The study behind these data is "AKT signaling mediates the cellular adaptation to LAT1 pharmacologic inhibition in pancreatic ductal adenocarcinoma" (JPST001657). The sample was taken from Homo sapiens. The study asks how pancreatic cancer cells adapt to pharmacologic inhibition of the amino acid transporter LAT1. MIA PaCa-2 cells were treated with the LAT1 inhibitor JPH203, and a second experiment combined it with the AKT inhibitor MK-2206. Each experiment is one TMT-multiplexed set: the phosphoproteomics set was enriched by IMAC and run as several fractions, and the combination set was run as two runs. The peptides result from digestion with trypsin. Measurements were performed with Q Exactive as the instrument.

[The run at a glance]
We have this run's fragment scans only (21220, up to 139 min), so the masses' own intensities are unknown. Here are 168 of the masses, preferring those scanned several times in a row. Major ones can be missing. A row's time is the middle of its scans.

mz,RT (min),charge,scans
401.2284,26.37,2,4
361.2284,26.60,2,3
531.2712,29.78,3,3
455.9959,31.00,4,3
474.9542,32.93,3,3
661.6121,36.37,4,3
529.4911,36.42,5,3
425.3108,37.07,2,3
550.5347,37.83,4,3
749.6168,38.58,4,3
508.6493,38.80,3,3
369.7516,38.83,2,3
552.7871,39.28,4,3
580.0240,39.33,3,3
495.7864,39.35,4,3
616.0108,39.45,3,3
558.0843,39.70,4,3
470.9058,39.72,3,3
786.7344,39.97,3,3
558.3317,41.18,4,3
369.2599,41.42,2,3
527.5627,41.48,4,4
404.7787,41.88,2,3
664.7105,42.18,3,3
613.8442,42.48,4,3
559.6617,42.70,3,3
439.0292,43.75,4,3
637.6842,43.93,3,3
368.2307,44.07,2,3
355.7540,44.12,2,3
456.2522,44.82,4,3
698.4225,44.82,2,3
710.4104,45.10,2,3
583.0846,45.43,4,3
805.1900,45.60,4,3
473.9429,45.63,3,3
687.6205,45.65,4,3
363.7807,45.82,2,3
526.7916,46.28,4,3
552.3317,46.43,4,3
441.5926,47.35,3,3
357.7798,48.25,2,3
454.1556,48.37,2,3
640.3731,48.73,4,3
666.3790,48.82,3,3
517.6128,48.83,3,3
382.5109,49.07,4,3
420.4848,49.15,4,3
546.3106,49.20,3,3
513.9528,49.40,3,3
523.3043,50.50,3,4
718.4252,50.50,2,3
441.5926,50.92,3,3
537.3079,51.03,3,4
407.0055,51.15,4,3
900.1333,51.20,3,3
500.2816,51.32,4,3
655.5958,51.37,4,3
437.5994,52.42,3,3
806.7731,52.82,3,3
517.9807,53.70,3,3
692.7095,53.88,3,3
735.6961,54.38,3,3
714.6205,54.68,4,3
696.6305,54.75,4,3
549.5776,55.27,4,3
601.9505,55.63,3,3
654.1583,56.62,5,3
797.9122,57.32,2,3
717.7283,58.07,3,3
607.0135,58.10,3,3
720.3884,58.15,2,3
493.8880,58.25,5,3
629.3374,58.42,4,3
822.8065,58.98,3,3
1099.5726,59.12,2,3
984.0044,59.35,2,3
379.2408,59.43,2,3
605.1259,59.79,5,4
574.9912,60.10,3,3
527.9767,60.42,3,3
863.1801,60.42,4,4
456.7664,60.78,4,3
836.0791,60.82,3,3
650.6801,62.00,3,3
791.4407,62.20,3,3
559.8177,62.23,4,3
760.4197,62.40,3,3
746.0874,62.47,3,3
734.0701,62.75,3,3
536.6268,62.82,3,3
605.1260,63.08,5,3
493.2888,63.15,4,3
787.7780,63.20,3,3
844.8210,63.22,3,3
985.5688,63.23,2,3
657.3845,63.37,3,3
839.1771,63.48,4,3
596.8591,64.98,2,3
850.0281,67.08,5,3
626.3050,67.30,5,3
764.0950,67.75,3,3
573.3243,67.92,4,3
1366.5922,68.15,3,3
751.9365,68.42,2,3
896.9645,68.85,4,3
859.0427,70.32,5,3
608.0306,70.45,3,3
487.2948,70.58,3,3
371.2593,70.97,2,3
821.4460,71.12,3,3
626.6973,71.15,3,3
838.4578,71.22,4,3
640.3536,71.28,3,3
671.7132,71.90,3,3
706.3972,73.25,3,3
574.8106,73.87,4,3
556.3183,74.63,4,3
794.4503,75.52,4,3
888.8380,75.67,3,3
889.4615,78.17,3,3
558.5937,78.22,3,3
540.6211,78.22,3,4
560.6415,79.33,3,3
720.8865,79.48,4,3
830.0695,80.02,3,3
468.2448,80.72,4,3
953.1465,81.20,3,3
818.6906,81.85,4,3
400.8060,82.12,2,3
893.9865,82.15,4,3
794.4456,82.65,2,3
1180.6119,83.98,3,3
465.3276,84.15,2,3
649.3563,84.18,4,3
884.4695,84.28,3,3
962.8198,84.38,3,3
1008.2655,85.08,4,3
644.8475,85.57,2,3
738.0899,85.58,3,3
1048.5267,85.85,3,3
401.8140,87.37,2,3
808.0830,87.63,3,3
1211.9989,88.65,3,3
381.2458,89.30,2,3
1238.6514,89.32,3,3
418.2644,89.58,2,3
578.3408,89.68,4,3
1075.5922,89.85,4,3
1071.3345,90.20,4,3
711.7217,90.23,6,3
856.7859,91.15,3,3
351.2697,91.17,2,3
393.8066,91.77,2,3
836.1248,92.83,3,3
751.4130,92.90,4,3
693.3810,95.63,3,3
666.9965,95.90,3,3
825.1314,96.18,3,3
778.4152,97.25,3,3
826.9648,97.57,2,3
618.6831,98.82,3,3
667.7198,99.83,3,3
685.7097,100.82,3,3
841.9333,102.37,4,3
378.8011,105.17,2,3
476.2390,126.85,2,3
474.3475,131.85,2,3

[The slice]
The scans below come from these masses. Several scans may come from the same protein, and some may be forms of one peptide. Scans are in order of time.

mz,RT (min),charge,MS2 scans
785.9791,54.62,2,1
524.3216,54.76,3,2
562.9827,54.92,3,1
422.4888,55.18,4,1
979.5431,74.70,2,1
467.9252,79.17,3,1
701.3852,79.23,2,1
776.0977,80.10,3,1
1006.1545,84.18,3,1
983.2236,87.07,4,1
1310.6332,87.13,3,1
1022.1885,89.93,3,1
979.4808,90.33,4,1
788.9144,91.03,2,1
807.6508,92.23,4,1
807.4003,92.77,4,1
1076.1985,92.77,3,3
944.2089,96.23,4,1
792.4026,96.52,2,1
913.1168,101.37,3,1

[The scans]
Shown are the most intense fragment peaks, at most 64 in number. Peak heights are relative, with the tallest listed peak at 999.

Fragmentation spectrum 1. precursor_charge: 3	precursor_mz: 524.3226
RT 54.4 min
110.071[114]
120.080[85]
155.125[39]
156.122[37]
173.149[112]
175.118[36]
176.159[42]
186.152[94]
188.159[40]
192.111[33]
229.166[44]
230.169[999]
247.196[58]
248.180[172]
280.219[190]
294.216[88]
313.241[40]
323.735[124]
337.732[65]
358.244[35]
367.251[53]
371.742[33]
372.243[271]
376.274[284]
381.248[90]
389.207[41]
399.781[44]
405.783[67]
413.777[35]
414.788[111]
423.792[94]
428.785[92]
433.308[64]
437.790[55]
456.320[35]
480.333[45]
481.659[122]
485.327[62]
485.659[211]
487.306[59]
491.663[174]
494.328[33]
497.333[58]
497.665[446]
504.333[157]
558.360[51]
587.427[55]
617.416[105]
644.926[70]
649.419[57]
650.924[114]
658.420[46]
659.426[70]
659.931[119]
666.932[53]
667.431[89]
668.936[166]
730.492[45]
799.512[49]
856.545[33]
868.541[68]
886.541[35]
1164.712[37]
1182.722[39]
Peak annotations: 376.274 (y1); 504.333 (y2); 617.416 (y3); 587.427 (b1); 294.216 (b1^2+); 337.732 (b2^2+); 487.306 (y2-NH3); 372.243 (b3-H3PO4^2+); 428.785 (b4-H3PO4^2+); 485.327 (b5-H3PO4^2+); 491.663 (p-H3PO4^3+); 230.169 (whole tag)
Leading candidate: (+229.16)-K(+229.16)SS(+79.97)LLQK(+229.16) (98%)
Protein: HAUS augmin-like complex subunit 8 (HAUS8, Q9BT25)

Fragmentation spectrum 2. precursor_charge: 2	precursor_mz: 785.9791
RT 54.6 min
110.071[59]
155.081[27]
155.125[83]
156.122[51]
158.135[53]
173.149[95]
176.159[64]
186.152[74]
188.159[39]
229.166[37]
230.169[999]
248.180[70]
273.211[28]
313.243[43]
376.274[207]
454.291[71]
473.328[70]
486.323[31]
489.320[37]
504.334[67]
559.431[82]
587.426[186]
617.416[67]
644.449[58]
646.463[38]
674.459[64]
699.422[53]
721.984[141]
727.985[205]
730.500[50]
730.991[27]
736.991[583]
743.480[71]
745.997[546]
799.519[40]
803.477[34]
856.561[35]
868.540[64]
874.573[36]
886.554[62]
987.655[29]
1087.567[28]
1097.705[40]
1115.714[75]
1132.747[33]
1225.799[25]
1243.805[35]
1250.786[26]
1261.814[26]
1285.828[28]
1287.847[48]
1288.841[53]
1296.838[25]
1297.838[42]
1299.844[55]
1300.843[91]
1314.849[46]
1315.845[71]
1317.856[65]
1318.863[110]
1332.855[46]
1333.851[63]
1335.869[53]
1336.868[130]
Same neutral mass as scan 1, in a different charge state and at about the same time. The peaks in common include that scan's b1, y1, y2 and y3.
Peak annotations: 376.274 (y1); 504.334 (y2); 617.416 (y3); 730.500 (y4); 587.426 (b1); 674.459 (b2); 486.323 (y2-H2O); 799.519 (y5-H3PO4); 886.554 (y6-H3PO4); 743.480 (b3-H3PO4); 856.561 (b4-H3PO4); 1097.705 (b6-H3PO4); 559.431 (a1); 646.463 (a2); 736.991 (p-H3PO4^2+); 230.169 (whole tag)
Leading candidate: (+229.16)-K(+229.16)SS(+79.97)LLQK(+229.16) (99%)
Protein: HAUS augmin-like complex subunit 8 (HAUS8, Q9BT25)

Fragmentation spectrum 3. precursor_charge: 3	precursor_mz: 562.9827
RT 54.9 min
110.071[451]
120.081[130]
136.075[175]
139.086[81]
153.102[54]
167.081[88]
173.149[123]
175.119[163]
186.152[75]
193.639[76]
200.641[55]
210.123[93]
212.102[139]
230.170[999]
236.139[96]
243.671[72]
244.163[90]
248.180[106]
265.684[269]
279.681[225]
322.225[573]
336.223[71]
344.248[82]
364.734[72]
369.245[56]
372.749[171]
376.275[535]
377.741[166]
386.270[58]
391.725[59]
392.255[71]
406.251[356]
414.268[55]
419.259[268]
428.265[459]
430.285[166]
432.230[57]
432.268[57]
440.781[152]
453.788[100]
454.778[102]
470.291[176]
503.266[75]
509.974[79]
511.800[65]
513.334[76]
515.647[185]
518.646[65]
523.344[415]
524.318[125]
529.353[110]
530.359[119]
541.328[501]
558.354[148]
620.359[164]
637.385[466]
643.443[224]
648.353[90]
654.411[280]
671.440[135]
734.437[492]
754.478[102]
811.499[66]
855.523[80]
Peak annotations: 376.275 (y1); 523.344 (y2); 637.385 (y3); 734.437 (y4); 386.270 (b1); 193.639 (b1^2+); 244.163 (b2^2+); 558.354 (b3); 279.681 (b3^2+); 671.440 (b4); 336.223 (b4^2+); 620.359 (y3-NH3); 470.291 (b2-NH3); 541.328 (b3-NH3); 654.411 (b4-NH3); 754.478 (b5-H3PO4); 377.741 (b5-H3PO4^2+); 855.523 (b6-H3PO4); 428.265 (b6-H3PO4^2+); 530.359 (a3); 643.443 (a4); 212.102 (int. PN); 120.081 (immonium F); 230.170 (whole tag)
Leading candidate: (+229.16)-RTAIT(+79.97)TPNFK(+229.16) (90%); alternatively (+229.16)-RTAITT(+79.97)PNFK(+229.16) (10%)
Protein: Nucleolar and spindle-associated protein 1 (NUSAP1, Q9BXS6)

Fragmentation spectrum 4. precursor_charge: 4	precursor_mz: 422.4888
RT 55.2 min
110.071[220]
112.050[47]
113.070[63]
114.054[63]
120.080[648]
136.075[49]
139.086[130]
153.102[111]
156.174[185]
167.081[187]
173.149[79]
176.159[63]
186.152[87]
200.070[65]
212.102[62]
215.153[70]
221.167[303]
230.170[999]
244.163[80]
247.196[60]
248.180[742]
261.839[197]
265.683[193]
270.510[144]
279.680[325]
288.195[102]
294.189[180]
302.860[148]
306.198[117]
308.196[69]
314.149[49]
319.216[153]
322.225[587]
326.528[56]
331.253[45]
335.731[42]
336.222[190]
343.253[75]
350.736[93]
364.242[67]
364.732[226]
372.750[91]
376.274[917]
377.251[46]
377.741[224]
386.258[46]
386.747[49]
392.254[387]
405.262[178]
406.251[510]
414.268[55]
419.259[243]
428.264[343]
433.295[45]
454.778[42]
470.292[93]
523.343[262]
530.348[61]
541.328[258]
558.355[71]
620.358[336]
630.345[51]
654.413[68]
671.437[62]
Same neutral mass as scan 3, in a different charge state and at about the same time. A modification may sit on another residue here, which would move the fragments between the two sites. Recurring here: that scan's b2^2+, b3, b3^2+, b4, b4^2+, y1 and y2.
Peak annotations: 376.274 (y1); 523.343 (y2); 244.163 (b2^2+); 558.355 (b3); 279.680 (b3^2+); 671.437 (b4); 336.222 (b4^2+); 386.747 (b5^2+); 620.358 (y3-NH3); 470.292 (b2-NH3); 541.328 (b3-NH3); 654.413 (b4-NH3); 377.741 (b5-H2O^2+); 428.264 (b6-H3PO4^2+); 120.080 (immonium F); 230.170 (whole tag)
Leading candidate: (+229.16)-RTAITT(+79.97)PNFK(+229.16) (65%); alternatively (+229.16)-RTAIT(+79.97)TPNFK(+229.16) (35%)
Protein: Nucleolar and spindle-associated protein 1 (NUSAP1, Q9BXS6)

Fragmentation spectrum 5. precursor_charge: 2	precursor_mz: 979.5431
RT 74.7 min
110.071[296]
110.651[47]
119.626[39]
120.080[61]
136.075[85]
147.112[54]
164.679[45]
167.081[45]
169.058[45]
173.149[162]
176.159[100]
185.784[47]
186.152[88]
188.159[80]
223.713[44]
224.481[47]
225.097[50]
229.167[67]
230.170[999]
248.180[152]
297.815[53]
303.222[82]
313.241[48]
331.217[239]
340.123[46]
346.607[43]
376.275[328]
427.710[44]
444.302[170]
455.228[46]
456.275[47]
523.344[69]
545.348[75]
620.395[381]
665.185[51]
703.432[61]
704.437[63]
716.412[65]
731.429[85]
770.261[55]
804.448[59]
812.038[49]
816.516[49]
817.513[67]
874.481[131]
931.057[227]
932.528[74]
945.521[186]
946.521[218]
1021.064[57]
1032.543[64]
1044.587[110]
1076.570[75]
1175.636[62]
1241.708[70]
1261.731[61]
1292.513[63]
Peak annotations: 376.275 (y1); 523.344 (y2); 620.395 (y3); 331.217 (b1); 444.302 (b2); 545.348 (b3); 716.412 (b5); 874.481 (b7); 945.521 (b8); 1044.587 (b9); 703.432 (y4-H3PO4); 816.516 (y5-H3PO4); 303.222 (a1); 120.080 (immonium F); 230.170 (whole tag); 946.521 (b8 M+1)
Leading candidate: (+229.16)-TITGNSAAVIT(+79.97)PFK(+229.16) (99%)
Protein: Nucleolar and spindle-associated protein 1 (NUSAP1, Q9BXS6)

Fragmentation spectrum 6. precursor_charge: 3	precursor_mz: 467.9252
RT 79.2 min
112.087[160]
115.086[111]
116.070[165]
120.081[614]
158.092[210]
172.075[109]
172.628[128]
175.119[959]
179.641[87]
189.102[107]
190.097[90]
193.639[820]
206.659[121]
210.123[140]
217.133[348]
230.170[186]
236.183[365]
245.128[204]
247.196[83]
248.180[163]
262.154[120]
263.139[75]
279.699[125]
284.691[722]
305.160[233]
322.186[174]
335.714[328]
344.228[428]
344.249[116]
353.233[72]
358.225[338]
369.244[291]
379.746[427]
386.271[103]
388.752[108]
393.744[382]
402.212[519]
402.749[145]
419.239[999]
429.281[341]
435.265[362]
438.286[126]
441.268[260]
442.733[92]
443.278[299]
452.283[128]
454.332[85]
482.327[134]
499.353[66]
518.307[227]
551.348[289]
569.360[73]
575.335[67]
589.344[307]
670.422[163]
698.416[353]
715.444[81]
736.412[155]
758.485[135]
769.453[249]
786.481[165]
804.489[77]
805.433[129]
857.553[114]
Peak annotations: 175.119 (y1); 322.186 (y2); 419.239 (y3); 210.123 (y3^2+); 518.307 (y4); 589.344 (y5); 736.412 (y6); 386.271 (b1); 193.639 (b1^2+); 499.353 (b2); 442.733 (b5^2+); 158.092 (y1-NH3); 305.160 (y2-NH3); 402.212 (y3-NH3); 805.433 (y7-H3PO4); 482.327 (b2-NH3); 284.691 (b3-H3PO4^2+); 715.444 (b4-H3PO4); 358.225 (b4-H3PO4^2+); 786.481 (b5-H3PO4); 393.744 (b5-H3PO4^2+); 443.278 (b6-H3PO4^2+); 435.265 (p-H3PO4^3+); 217.133 (int. PF-CO); 245.128 (int. PF); 112.087 (immonium R-NH3); 120.081 (immonium F); 230.170 (whole tag)
Leading candidate: (+229.16)-RLS(+79.97)FAVPFR (99%)
Protein: DNA-dependent protein kinase catalytic subunit (PRKDC, P78527)

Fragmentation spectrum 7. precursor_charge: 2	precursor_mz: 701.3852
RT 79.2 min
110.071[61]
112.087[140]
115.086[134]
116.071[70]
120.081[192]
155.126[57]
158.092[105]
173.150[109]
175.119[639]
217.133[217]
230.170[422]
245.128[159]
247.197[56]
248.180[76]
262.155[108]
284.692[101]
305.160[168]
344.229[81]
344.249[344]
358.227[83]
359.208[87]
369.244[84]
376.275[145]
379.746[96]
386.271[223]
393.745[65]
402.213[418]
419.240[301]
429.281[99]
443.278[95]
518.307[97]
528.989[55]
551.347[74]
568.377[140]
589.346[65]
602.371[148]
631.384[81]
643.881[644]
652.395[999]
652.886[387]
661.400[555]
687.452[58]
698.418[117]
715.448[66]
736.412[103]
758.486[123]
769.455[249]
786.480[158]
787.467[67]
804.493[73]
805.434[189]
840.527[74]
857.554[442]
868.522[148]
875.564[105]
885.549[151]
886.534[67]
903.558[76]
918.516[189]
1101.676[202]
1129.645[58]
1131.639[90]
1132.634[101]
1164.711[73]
The same neutral mass as scan 6, at another charge and at about the same time. The peaks in common include scan 6's b1, y1, y3, y4, y5 and y6.
Peak annotations: 175.119 (y1); 419.240 (y3); 518.307 (y4); 589.346 (y5); 736.412 (y6); 386.271 (b1); 158.092 (y1-NH3); 305.160 (y2-NH3); 402.213 (y3-NH3); 805.434 (y7-H3PO4); 918.516 (y8-H3PO4); 568.377 (b3-H3PO4); 715.448 (b4-H3PO4); 358.227 (b4-H3PO4^2+); 786.480 (b5-H3PO4); 393.745 (b5-H3PO4^2+); 885.549 (b6-H3PO4); 443.278 (b6-H3PO4^2+); 652.395 (p-H3PO4^2+); 112.087 (immonium R-NH3); 120.081 (immonium F); 230.170 (whole tag)
Leading candidate: (+229.16)-RLS(+79.97)FAVPFR (99%)
Protein: DNA-dependent protein kinase catalytic subunit (PRKDC, P78527)

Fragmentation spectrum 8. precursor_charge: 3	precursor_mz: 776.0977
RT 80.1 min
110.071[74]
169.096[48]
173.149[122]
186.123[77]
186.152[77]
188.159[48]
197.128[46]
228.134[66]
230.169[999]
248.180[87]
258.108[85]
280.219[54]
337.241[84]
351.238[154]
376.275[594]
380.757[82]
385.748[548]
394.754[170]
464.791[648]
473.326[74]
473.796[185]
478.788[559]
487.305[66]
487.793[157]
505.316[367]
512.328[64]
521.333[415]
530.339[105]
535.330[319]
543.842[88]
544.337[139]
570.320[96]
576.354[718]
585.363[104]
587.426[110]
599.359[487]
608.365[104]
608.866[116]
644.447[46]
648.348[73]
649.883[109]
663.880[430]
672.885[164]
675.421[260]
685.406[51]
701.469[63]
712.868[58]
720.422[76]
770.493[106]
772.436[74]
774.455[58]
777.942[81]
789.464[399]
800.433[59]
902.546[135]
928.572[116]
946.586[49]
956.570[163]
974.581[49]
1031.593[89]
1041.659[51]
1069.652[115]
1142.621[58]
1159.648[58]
Peak annotations: 376.275 (y1); 505.316 (y2); 576.354 (y3); 675.421 (y4); 789.464 (y5); 902.546 (y6); 1031.593 (y7); 1159.648 (y8); 587.426 (b1); 644.447 (b2); 701.469 (b3); 351.238 (b3^2+); 648.348 (b7^2+); 712.868 (b8^2+); 487.305 (y2-H2O); 772.436 (y5-NH3); 1142.621 (y8-NH3); 770.493 (b4-H3PO4); 385.748 (b4-H3PO4^2+); 956.570 (b5-H3PO4); 478.788 (b5-H3PO4^2+); 1069.652 (b6-H3PO4); 535.330 (b6-H3PO4^2+); 599.359 (b7-H3PO4^2+); 663.880 (b8-H3PO4^2+); 720.422 (b9-H3PO4^2+); 228.134 (int. IN); 258.108 (int. QE); 230.169 (whole tag)
Leading candidate: (+229.16)-K(+229.16)GGS(+79.97)WIQEINVAEK(+229.16) (99%)
Protein: DNA-dependent protein kinase catalytic subunit (PRKDC, P78527)

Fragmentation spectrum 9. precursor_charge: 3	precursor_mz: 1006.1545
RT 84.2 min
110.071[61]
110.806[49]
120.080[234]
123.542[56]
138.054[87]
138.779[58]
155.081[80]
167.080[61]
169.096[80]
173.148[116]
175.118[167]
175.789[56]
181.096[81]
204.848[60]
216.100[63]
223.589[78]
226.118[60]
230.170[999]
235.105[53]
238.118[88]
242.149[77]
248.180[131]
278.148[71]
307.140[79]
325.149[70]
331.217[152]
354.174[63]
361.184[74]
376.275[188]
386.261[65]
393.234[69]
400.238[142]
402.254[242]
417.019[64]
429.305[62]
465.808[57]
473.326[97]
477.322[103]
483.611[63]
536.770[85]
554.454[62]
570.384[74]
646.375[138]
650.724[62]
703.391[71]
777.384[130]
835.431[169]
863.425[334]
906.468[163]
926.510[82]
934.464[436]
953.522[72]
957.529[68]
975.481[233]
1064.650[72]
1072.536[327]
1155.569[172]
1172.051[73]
Peak annotations: 175.118 (y1); 777.384 (y7); 975.481 (y9); 1072.536 (y10); 536.770 (y10^2+); 331.217 (b1); 402.254 (b2); 646.375 (b4); 703.391 (b5); 863.425 (b6); 934.464 (b7); 1155.569 (y11-H3PO4); 835.431 (a6); 906.468 (a7); 226.118 (int. APG); 120.080 (immonium F); 230.170 (whole tag)
Leading candidate: (+229.16)-TAPFGC(+57.02)APGTSFLQVT(+79.97)PPTSQNTTAR (85%)
Protein: Zinc finger protein 280C (ZNF280C, Q8ND82)

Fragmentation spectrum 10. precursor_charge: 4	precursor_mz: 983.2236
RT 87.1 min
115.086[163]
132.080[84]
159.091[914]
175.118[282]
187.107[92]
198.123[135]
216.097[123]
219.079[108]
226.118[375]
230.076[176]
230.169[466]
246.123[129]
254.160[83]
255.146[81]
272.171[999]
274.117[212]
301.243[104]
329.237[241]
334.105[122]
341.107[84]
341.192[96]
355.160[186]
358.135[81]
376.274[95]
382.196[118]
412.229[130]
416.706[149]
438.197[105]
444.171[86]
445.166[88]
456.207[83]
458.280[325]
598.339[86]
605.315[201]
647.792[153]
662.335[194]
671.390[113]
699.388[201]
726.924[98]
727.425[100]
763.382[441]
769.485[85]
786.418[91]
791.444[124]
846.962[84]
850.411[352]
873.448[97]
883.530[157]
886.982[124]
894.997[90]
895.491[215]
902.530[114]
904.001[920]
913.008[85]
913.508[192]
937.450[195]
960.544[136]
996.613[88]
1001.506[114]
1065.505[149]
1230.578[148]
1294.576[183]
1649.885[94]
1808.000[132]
Peak annotations: 175.118 (y1); 272.171 (y2); 329.237 (b1); 458.280 (b2); 605.315 (b3); 662.335 (b4); 763.382 (b5); 850.411 (b6); 937.450 (b7); 1065.505 (b8); 1294.576 (b10); 254.160 (y2-H2O); 255.146 (y2-NH3); 341.192 (y3-H3PO4); 412.229 (y4-H3PO4); 769.485 (y5-H3PO4); 883.530 (y6-H3PO4); 996.613 (y7-H3PO4); 726.924 (y11-H3PO4^2+); 791.444 (y12-H3PO4^2+); 904.001 (y14-H3PO4^2+); 960.544 (y15-H3PO4^2+); 598.339 (b4-CH4SO); 699.388 (b5-CH4SO); 786.418 (b6-CH4SO); 873.448 (b7-CH4SO); 1001.506 (b8-CH4SO); 1230.578 (b10-CH4SO); 301.243 (a1); 198.123 (int. PQ-CO); 216.097 (int. SQ); 219.079 (int. MS); 226.118 (int. PQ); 230.076 (int. ND); 246.123 (int. SW-CO); 274.117 (int. SW); 334.105 (int. EM(+15.99)G); 355.160 (int. PQE); 358.135 (int. QND); 444.171 (int. NDVD); 445.166 (int. SQND); 456.207 (int. PQET); 159.091 (immonium W); 230.169 (whole tag); 727.425 (y11-H3PO4^2+ M+1)
Leading candidate: (+229.16)-VEM(+15.99)GTSSQNDVDMSWIPQETLNQINK(+229.16)AS(+79.97)PR (99%)
Protein: Translocon-associated protein subunit alpha (SSR1, P43307)

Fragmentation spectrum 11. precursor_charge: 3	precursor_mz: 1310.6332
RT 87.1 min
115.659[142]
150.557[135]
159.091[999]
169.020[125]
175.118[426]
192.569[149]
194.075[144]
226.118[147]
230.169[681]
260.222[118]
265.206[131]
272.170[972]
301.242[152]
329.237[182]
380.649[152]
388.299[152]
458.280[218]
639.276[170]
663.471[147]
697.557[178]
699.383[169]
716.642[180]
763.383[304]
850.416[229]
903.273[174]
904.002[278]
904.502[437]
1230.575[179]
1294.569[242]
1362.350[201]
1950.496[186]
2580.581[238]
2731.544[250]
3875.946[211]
The same neutral mass as scan 10, in a different charge state and at about the same time. Recurring here: that scan's b1, b2, b5, b6, b10, y1 and y2.
Peak annotations: 175.118 (y1); 272.170 (y2); 329.237 (b1); 458.280 (b2); 763.383 (b5); 850.416 (b6); 1294.569 (b10); 904.002 (y14-H3PO4^2+); 699.383 (b5-CH4SO); 1230.575 (b10-CH4SO); 301.242 (a1); 226.118 (int. PQ); 159.091 (immonium W); 230.169 (whole tag); 904.502 (y14-H3PO4^2+ M+1)
Leading candidate: (+229.16)-VEM(+15.99)GTSSQNDVDMSWIPQETLNQINK(+229.16)AS(+79.97)PR (80%); alternatively (+229.16)-VEM(+15.99)GTSSQNDVDMSWIPQET(+79.97)LNQINK(+229.16)ASPR (10%)
Protein: Translocon-associated protein subunit alpha (SSR1, P43307)

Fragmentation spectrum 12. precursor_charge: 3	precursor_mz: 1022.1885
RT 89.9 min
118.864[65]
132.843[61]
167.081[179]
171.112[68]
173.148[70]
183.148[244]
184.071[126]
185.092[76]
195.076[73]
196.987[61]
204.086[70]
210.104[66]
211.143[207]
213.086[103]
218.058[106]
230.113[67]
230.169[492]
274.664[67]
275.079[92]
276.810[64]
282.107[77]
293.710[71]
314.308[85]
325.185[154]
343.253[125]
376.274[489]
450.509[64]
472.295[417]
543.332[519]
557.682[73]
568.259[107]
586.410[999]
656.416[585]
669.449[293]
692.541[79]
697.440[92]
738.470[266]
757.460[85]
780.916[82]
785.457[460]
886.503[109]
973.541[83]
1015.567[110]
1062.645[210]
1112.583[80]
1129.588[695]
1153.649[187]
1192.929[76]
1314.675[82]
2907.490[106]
Peak annotations: 376.274 (y1); 586.410 (y3); 293.710 (y3^2+); 343.253 (b1); 472.295 (b2); 543.332 (b3); 656.416 (b4); 785.457 (b5); 886.503 (b6); 1129.588 (b8); 669.449 (y4-H3PO4); 1153.649 (y8-H3PO4); 757.460 (a5); 167.081 (int. PS-H2O); 171.112 (int. LG); 183.148 (int. LP-CO); 185.092 (int. PS); 211.143 (int. LP); 213.086 (int. DP); 218.058 (int. GC(+57.02)); 230.113 (int. TQ); 275.079 (int. NC(+57.02)); 325.185 (int. PLN); 230.169 (whole tag)
Leading candidate: (+229.16)-LEAIETQDPSLGC(+57.02)GLPLNC(+57.02)T(+79.97)PIK(+229.16) (99%)
Protein: Histone chaperone ASF1B (ASF1B, Q9NVP2)

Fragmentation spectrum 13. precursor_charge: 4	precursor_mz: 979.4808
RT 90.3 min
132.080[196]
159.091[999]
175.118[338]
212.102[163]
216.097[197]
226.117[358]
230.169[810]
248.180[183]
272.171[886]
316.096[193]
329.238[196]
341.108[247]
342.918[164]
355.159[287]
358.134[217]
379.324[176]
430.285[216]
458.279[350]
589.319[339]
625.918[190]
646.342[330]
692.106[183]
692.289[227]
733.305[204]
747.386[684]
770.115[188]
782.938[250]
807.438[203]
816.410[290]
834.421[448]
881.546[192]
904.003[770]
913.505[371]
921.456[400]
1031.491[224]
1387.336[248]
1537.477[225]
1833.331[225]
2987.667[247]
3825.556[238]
Peak annotations: 175.118 (y1); 272.171 (y2); 329.238 (b1); 458.279 (b2); 589.319 (b3); 646.342 (b4); 747.386 (b5); 834.421 (b6); 921.456 (b7); 904.003 (y14-H3PO4^2+); 816.410 (b6-H2O); 1031.491 (b8-H2O); 430.285 (a2); 216.097 (int. SQ); 226.117 (int. PQ); 355.159 (int. PQE); 358.134 (int. QND); 159.091 (immonium W); 230.169 (whole tag)
Leading candidate: (+229.16)-VEMGTSSQNDVDMSWIPQETLNQINK(+229.16)AS(+79.97)PR picked at isotope +1 (85%)
Protein: Translocon-associated protein subunit alpha (SSR1, P43307)

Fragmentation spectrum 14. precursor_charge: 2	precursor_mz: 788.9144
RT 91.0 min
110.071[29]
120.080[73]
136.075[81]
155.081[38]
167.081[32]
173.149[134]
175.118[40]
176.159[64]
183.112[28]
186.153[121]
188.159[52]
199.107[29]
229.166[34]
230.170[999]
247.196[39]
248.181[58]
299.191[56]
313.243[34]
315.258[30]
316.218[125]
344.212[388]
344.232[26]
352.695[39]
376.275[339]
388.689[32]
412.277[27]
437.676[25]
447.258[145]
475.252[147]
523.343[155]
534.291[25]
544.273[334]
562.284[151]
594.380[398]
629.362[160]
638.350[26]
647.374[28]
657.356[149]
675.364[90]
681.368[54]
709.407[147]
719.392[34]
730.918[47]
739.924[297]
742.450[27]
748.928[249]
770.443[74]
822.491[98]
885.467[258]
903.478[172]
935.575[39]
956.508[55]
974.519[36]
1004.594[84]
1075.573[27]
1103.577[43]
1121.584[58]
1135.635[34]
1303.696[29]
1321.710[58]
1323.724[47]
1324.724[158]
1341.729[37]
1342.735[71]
Peak annotations: 376.275 (y1); 523.343 (y2); 594.380 (y3); 709.407 (y4); 822.491 (y5); 935.575 (y6); 344.212 (b1); 475.252 (b2); 1004.594 (y7-H3PO4); 1135.635 (y8-H3PO4); 544.273 (b3-H3PO4); 657.356 (b4-H3PO4); 770.443 (b5-H3PO4); 885.467 (b6-H3PO4); 956.508 (b7-H3PO4); 1103.577 (b8-H3PO4); 316.218 (a1); 447.258 (a2); 739.924 (p-H3PO4^2+); 120.080 (immonium F); 230.170 (whole tag)
Leading candidate: (+229.16)-NMS(+79.97)IIDAFK(+229.16) (99%)
Protein: Double-strand break repair protein MRE11 (MRE11, P49959)

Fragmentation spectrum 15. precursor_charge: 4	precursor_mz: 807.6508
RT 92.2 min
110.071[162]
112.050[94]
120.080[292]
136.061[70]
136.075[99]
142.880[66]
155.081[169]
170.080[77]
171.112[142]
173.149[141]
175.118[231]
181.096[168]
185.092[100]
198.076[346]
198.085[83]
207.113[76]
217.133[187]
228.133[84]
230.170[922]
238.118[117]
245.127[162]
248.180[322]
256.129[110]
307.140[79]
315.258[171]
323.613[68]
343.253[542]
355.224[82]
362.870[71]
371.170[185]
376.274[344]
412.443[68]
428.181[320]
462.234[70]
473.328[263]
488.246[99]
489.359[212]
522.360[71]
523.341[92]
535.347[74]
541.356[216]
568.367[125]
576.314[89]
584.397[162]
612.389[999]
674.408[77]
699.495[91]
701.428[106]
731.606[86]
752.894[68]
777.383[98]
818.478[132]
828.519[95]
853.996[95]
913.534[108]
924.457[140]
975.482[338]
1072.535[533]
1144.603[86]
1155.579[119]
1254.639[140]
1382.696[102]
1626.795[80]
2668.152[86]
Peak annotations: 175.118 (y1); 777.383 (y7); 975.482 (y9); 488.246 (y9^2+); 1072.535 (y10); 343.253 (b1); 541.356 (b3); 612.389 (b4); 913.534 (b7); 1144.603 (b9); 1155.579 (y11-H3PO4); 1254.639 (y12-H3PO4); 1382.696 (y13-H3PO4); 523.341 (b3-H2O); 315.258 (a1); 584.397 (a4); 238.118 (int. PGT-H2O); 256.129 (int. PGT); 120.080 (immonium F); 230.170 (whole tag)
Leading candidate: (+229.16)-LPTAPFGC(+57.02)APGTSFLQVT(+79.97)PPTSQNTTAR picked at isotope +1 (90%)
Protein: Zinc finger protein 280C (ZNF280C, Q8ND82)

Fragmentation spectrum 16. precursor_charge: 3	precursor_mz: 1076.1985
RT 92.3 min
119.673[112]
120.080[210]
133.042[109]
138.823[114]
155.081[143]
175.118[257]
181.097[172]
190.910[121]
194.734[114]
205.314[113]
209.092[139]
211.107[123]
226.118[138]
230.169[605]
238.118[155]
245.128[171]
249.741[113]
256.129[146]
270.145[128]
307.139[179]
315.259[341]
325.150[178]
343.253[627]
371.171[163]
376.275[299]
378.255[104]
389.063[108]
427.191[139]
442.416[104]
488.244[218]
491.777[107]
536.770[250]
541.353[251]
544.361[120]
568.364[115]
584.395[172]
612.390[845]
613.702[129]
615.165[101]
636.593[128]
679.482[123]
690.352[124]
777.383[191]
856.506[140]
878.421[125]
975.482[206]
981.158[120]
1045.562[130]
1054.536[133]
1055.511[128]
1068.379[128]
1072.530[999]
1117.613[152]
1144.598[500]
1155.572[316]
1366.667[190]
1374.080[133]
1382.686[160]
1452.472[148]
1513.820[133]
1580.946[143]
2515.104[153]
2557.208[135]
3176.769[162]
Compared with scan 9, this peptide measures about 210.13 Da heavier. Recurring here: that scan's y1, y7, y9, y10 and y10^2+. Shifted by that mass: that scan's b1 to 541.353 (b3 here), b2 to 612.390 (b4 here), b4 to 856.506 (b6 here), b7 to 1144.598 (b9 here).
Peak annotations: 175.118 (y1); 690.352 (y6); 777.383 (y7); 975.482 (y9); 488.244 (y9^2+); 1072.530 (y10); 536.770 (y10^2+); 343.253 (b1); 541.353 (b3); 612.390 (b4); 856.506 (b6); 1144.598 (b9); 1055.511 (y10-NH3); 1155.572 (y11-H3PO4); 1382.686 (y13-H3PO4); 315.259 (a1); 584.395 (a4); 155.081 (int. PG); 226.118 (int. APG); 238.118 (int. PGT-H2O); 245.128 (int. PF); 256.129 (int. PGT); 270.145 (int. PTA); 120.080 (immonium F); 133.042 (immonium C(cam)); 230.169 (whole tag)
Leading candidate: (+229.16)-LPTAPFGC(+57.02)APGTSFLQVT(+79.97)PPTSQNTTAR (90%)
Protein: Zinc finger protein 280C (ZNF280C, Q8ND82)

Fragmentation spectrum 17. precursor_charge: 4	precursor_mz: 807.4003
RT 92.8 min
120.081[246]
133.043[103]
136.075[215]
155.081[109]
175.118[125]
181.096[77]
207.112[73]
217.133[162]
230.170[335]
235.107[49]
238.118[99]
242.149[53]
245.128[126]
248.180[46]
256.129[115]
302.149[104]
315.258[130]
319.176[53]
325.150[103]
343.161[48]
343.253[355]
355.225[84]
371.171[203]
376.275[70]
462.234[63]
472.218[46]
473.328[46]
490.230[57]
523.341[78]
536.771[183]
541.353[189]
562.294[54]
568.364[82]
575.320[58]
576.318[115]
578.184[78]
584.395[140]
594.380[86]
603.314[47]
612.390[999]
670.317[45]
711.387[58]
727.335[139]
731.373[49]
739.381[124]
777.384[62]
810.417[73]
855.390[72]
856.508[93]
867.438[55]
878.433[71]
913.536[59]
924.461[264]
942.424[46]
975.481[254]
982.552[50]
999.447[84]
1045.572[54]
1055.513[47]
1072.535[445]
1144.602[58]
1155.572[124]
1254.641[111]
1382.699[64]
Same neutral mass as scan 16, in a different charge state. Shared peaks include that scan's b4, b6, b9, y1, y7, y9, y10 and y10^2+.
Peak annotations: 175.118 (y1); 562.294 (y5); 777.384 (y7); 878.433 (y8); 975.481 (y9); 1072.535 (y10); 536.771 (y10^2+); 343.253 (b1); 541.353 (b3); 612.390 (b4); 856.508 (b6); 913.536 (b7); 1144.602 (b9); 1055.513 (y10-NH3); 1155.572 (y11-H3PO4); 1254.641 (y12-H3PO4); 1382.699 (y13-H3PO4); 523.341 (b3-H2O); 594.380 (b4-H2O); 315.258 (a1); 584.395 (a4); 155.081 (int. PG); 207.112 (int. SF-CO); 217.133 (int. PF-CO); 235.107 (int. SF); 238.118 (int. PGT-H2O); 242.149 (int. LQ); 245.128 (int. PF); 256.129 (int. PGT); 302.149 (int. PFG); 343.161 (int. PGTS); 490.230 (int. PGTSF); 603.314 (int. PGTSFL); 120.081 (immonium F); 133.043 (immonium C(cam)); 230.170 (whole tag)
Leading candidate: (+229.16)-LPTAPFGC(+57.02)APGTSFLQVT(+79.97)PPTSQNTTAR (98%)
Protein: Zinc finger protein 280C (ZNF280C, Q8ND82)

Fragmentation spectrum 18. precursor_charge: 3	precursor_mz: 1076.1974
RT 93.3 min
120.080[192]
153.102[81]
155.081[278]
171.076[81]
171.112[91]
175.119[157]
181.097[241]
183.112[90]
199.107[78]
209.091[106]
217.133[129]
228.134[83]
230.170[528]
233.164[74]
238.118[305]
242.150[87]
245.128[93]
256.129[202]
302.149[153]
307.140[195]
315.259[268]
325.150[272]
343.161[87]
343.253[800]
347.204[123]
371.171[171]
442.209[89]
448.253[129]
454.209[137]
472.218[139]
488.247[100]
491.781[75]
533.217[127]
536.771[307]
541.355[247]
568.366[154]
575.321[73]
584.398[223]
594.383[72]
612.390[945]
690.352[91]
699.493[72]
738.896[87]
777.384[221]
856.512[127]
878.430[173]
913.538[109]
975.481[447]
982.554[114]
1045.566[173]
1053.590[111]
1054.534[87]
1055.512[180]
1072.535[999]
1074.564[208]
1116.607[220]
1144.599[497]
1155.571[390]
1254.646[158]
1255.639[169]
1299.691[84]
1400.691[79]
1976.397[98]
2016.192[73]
Same neutral mass as scan 17, at another charge. The peaks in common include scan 17's b7, b9, y1, y7, y8, y9, y10 and y10^2+.
Peak annotations: 175.119 (y1); 347.204 (y3); 448.253 (y4); 690.352 (y6); 777.384 (y7); 878.430 (y8); 975.481 (y9); 488.247 (y9^2+); 1072.535 (y10); 536.771 (y10^2+); 343.253 (b1); 541.355 (b3); 612.390 (b4); 856.512 (b6); 913.538 (b7); 1144.599 (b9); 1054.534 (y10-H2O); 1055.512 (y10-NH3); 1155.571 (y11-H3PO4); 1254.646 (y12-H3PO4); 594.383 (b4-H2O); 315.259 (a1); 584.398 (a4); 1116.607 (a9); 155.081 (int. PG); 171.112 (int. PT-CO); 181.097 (int. PT-H2O); 199.107 (int. PT); 217.133 (int. PF-CO); 228.134 (int. QV); 238.118 (int. PGT-H2O); 242.150 (int. LQ); 245.128 (int. PF); 256.129 (int. PGT); 302.149 (int. PFG); 343.161 (int. PGTS); 533.217 (int. PFGC(+57.02)A); 120.080 (immonium F); 230.170 (whole tag); 1255.639 (y12-H3PO4 M+1)
Leading candidate: (+229.16)-LPTAPFGC(+57.02)APGTSFLQVT(+79.97)PPTSQNTTAR (95%)
Protein: Zinc finger protein 280C (ZNF280C, Q8ND82)

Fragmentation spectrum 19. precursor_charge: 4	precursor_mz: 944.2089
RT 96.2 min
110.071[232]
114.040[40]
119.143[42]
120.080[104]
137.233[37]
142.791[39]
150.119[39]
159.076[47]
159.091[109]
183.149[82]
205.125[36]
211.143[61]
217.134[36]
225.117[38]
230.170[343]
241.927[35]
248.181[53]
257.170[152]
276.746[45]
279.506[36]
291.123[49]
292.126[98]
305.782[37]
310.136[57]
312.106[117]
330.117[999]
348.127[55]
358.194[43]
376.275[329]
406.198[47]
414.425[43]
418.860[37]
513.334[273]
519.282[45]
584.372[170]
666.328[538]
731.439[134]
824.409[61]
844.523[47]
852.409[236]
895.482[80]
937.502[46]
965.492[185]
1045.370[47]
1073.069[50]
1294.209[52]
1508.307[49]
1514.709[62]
Peak annotations: 376.275 (y1); 513.334 (y2); 257.170 (y2^2+); 584.372 (y3); 731.439 (y4); 844.523 (y5); 666.328 (b4); 852.409 (b5); 965.492 (b6); 824.409 (a5); 937.502 (a6); 159.076 (int. TG); 183.149 (int. PL-CO); 211.143 (int. PL); 110.071 (immonium H); 120.080 (immonium F); 159.091 (immonium W); 230.170 (whole tag)
Leading candidate: (+229.16)-SSFDWLTGSSTDPLVDHTS(+79.97)PSSDSLLFAHK(+229.16) picked at isotope +1 (25%); alternatively (+229.16)-SSFDWLTGS(+79.97)STDPLVDHTSPSSDSLLFAHK(+229.16) picked at isotope +1 (10%); alternatively (+229.16)-SSFDWLTGSS(+79.97)TDPLVDHTSPSSDSLLFAHK(+229.16) picked at isotope +1 (10%); alternatively (+229.16)-SSFDWLTGSSTDPLVDHTSPSS(+79.97)DSLLFAHK(+229.16) picked at isotope +1 (10%)
Protein: DNA-dependent protein kinase catalytic subunit (PRKDC, P78527), if the peptide is right

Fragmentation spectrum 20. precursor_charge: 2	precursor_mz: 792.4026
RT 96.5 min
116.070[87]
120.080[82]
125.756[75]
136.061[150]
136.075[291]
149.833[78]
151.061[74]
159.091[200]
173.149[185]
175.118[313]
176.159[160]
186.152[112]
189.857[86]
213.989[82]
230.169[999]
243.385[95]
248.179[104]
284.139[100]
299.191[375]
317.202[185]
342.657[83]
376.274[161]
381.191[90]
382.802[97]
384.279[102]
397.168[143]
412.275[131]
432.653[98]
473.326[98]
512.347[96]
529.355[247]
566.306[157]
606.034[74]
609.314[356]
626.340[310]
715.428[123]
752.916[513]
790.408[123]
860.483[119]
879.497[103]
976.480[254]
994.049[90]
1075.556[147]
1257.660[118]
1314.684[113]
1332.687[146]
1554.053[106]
Peak annotations: 175.118 (y1); 626.340 (y5); 397.168 (b1); 609.314 (b3); 412.275 (b2-H3PO4); 860.483 (b5-H3PO4); 381.191 (int. PPW); 136.075 (immonium Y); 159.091 (immonium W); 230.169 (whole tag)
Leading candidate: (+229.16)-S(+79.97)IVWYPPWAR (55%); alternatively (+229.16)-SIVWY(+79.97)PPWAR (45%)
Protein: Armadillo repeat-containing X-linked protein 3 (ARMCX3, Q9UH62)

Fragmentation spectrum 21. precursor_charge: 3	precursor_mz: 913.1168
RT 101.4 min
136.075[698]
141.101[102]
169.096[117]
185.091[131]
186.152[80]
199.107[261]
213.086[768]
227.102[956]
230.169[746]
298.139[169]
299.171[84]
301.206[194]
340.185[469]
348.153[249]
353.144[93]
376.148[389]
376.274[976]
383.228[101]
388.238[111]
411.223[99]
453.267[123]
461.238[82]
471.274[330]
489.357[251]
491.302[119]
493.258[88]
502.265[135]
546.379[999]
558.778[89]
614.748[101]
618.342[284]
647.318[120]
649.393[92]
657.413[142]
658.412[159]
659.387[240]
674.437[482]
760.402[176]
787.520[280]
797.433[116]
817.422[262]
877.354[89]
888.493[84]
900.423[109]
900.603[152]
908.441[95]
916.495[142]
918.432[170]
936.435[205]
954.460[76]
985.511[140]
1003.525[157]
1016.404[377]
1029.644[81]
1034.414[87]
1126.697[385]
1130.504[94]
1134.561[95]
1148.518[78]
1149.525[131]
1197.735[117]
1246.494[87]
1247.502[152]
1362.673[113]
Peak annotations: 376.274 (y1); 491.302 (y2); 659.387 (y4); 647.318 (b5); 760.402 (b6); 817.422 (b7); 916.495 (b8); 1003.525 (b9); 1134.561 (b10); 1362.673 (b12); 985.511 (b9-H2O); 888.493 (a8); 136.075 (immonium Y); 230.169 (whole tag)
Leading candidate: (+229.16)-SESGGLGVSMVEYVLSSS(+79.97)PADK(+229.16) (40%); alternatively (+229.16)-SESGGLGVSMVEYVLS(+79.97)SSPADK(+229.16) (20%); alternatively (+229.16)-SESGGLGVSMVEYVLSS(+79.97)SPADK(+229.16) (15%); alternatively (+229.16)-SESGGLGVSMVEY(+79.97)VLSSSPADK(+229.16) (10%)
Protein: Pumilio homolog 2 (PUM2, Q8TB72)

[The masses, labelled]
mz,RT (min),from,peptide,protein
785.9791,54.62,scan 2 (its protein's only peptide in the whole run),(+229.16)-K(+229.16)SS(+79.97)LLQK(+229.16),HAUS8 (rests on one peptide)
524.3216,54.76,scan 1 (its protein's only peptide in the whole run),(+229.16)-K(+229.16)SS(+79.97)LLQK(+229.16),HAUS8 (rests on one peptide)
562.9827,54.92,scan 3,(+229.16)-RTAIT(+79.97)TPNFK(+229.16) (site uncertain),NUSAP1
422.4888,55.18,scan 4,(+229.16)-RTAITT(+79.97)PNFK(+229.16) (site uncertain),NUSAP1
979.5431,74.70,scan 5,(+229.16)-TITGNSAAVIT(+79.97)PFK(+229.16),NUSAP1
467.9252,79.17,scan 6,(+229.16)-RLS(+79.97)FAVPFR,PRKDC
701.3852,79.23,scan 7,(+229.16)-RLS(+79.97)FAVPFR,PRKDC
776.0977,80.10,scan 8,(+229.16)-K(+229.16)GGS(+79.97)WIQEINVAEK(+229.16),PRKDC
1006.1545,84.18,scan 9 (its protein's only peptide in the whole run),(+229.16)-TAPFGC(+57.02)APGTSFLQVT(+79.97)PPTSQNTTAR,ZNF280C (rests on one peptide)
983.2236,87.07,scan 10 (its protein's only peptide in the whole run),(+229.16)-VEM(+15.99)GTSSQNDVDMSWIPQETLNQINK(+229.16)AS(+79.97)PR,SSR1 (rests on one peptide)
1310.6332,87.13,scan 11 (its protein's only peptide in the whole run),(+229.16)-VEM(+15.99)GTSSQNDVDMSWIPQETLNQINK(+229.16)AS(+79.97)PR (site uncertain),SSR1 (rests on one peptide)
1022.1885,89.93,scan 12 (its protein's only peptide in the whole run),(+229.16)-LEAIETQDPSLGC(+57.02)GLPLNC(+57.02)T(+79.97)PIK(+229.16),ASF1B (rests on one peptide)
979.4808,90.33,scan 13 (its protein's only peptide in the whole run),(+229.16)-VEMGTSSQNDVDMSWIPQETLNQINK(+229.16)AS(+79.97)PR picked at isotope +1,SSR1 (rests on one peptide)
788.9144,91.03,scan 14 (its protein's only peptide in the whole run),(+229.16)-NMS(+79.97)IIDAFK(+229.16),MRE11 (rests on one peptide)
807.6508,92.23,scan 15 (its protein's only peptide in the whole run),(+229.16)-LPTAPFGC(+57.02)APGTSFLQVT(+79.97)PPTSQNTTAR picked at isotope +1,ZNF280C (rests on one peptide)
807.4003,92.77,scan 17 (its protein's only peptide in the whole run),(+229.16)-LPTAPFGC(+57.02)APGTSFLQVT(+79.97)PPTSQNTTAR,ZNF280C (rests on one peptide)
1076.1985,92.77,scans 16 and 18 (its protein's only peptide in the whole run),(+229.16)-LPTAPFGC(+57.02)APGTSFLQVT(+79.97)PPTSQNTTAR,ZNF280C (rests on one peptide)
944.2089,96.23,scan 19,(+229.16)-SSFDWLTGSSTDPLVDHTS(+79.97)PSSDSLLFAHK(+229.16) picked at isotope +1 (only a guess),"PRKDC, if the peptide is right"
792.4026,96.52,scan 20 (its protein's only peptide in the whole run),(+229.16)-S(+79.97)IVWYPPWAR (site uncertain),ARMCX3 (rests on one peptide)
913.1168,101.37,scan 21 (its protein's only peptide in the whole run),(+229.16)-SESGGLGVSMVEYVLSSS(+79.97)PADK(+229.16) (site uncertain),PUM2 (rests on one peptide)

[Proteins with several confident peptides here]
- Scans 3, 4 and 5: 2 peptides of Nucleolar and spindle-associated protein 1 (NUSAP1, Q9BXS6). These scans cover residues 177-186 and 328-341 of its 441 residues.
- Scans 6, 7 and 8: 2 peptides of DNA-dependent protein kinase catalytic subunit (PRKDC, P78527). These scans cover residues 891-899 and 4023-4036 of its 4128 residues. Scan 19 may belong here too.
- Scans 9, 15, 16, 17 and 18: 2 peptides of Zinc finger protein 280C (ZNF280C, Q8ND82). These scans cover residues 523-550 of its 737 residues.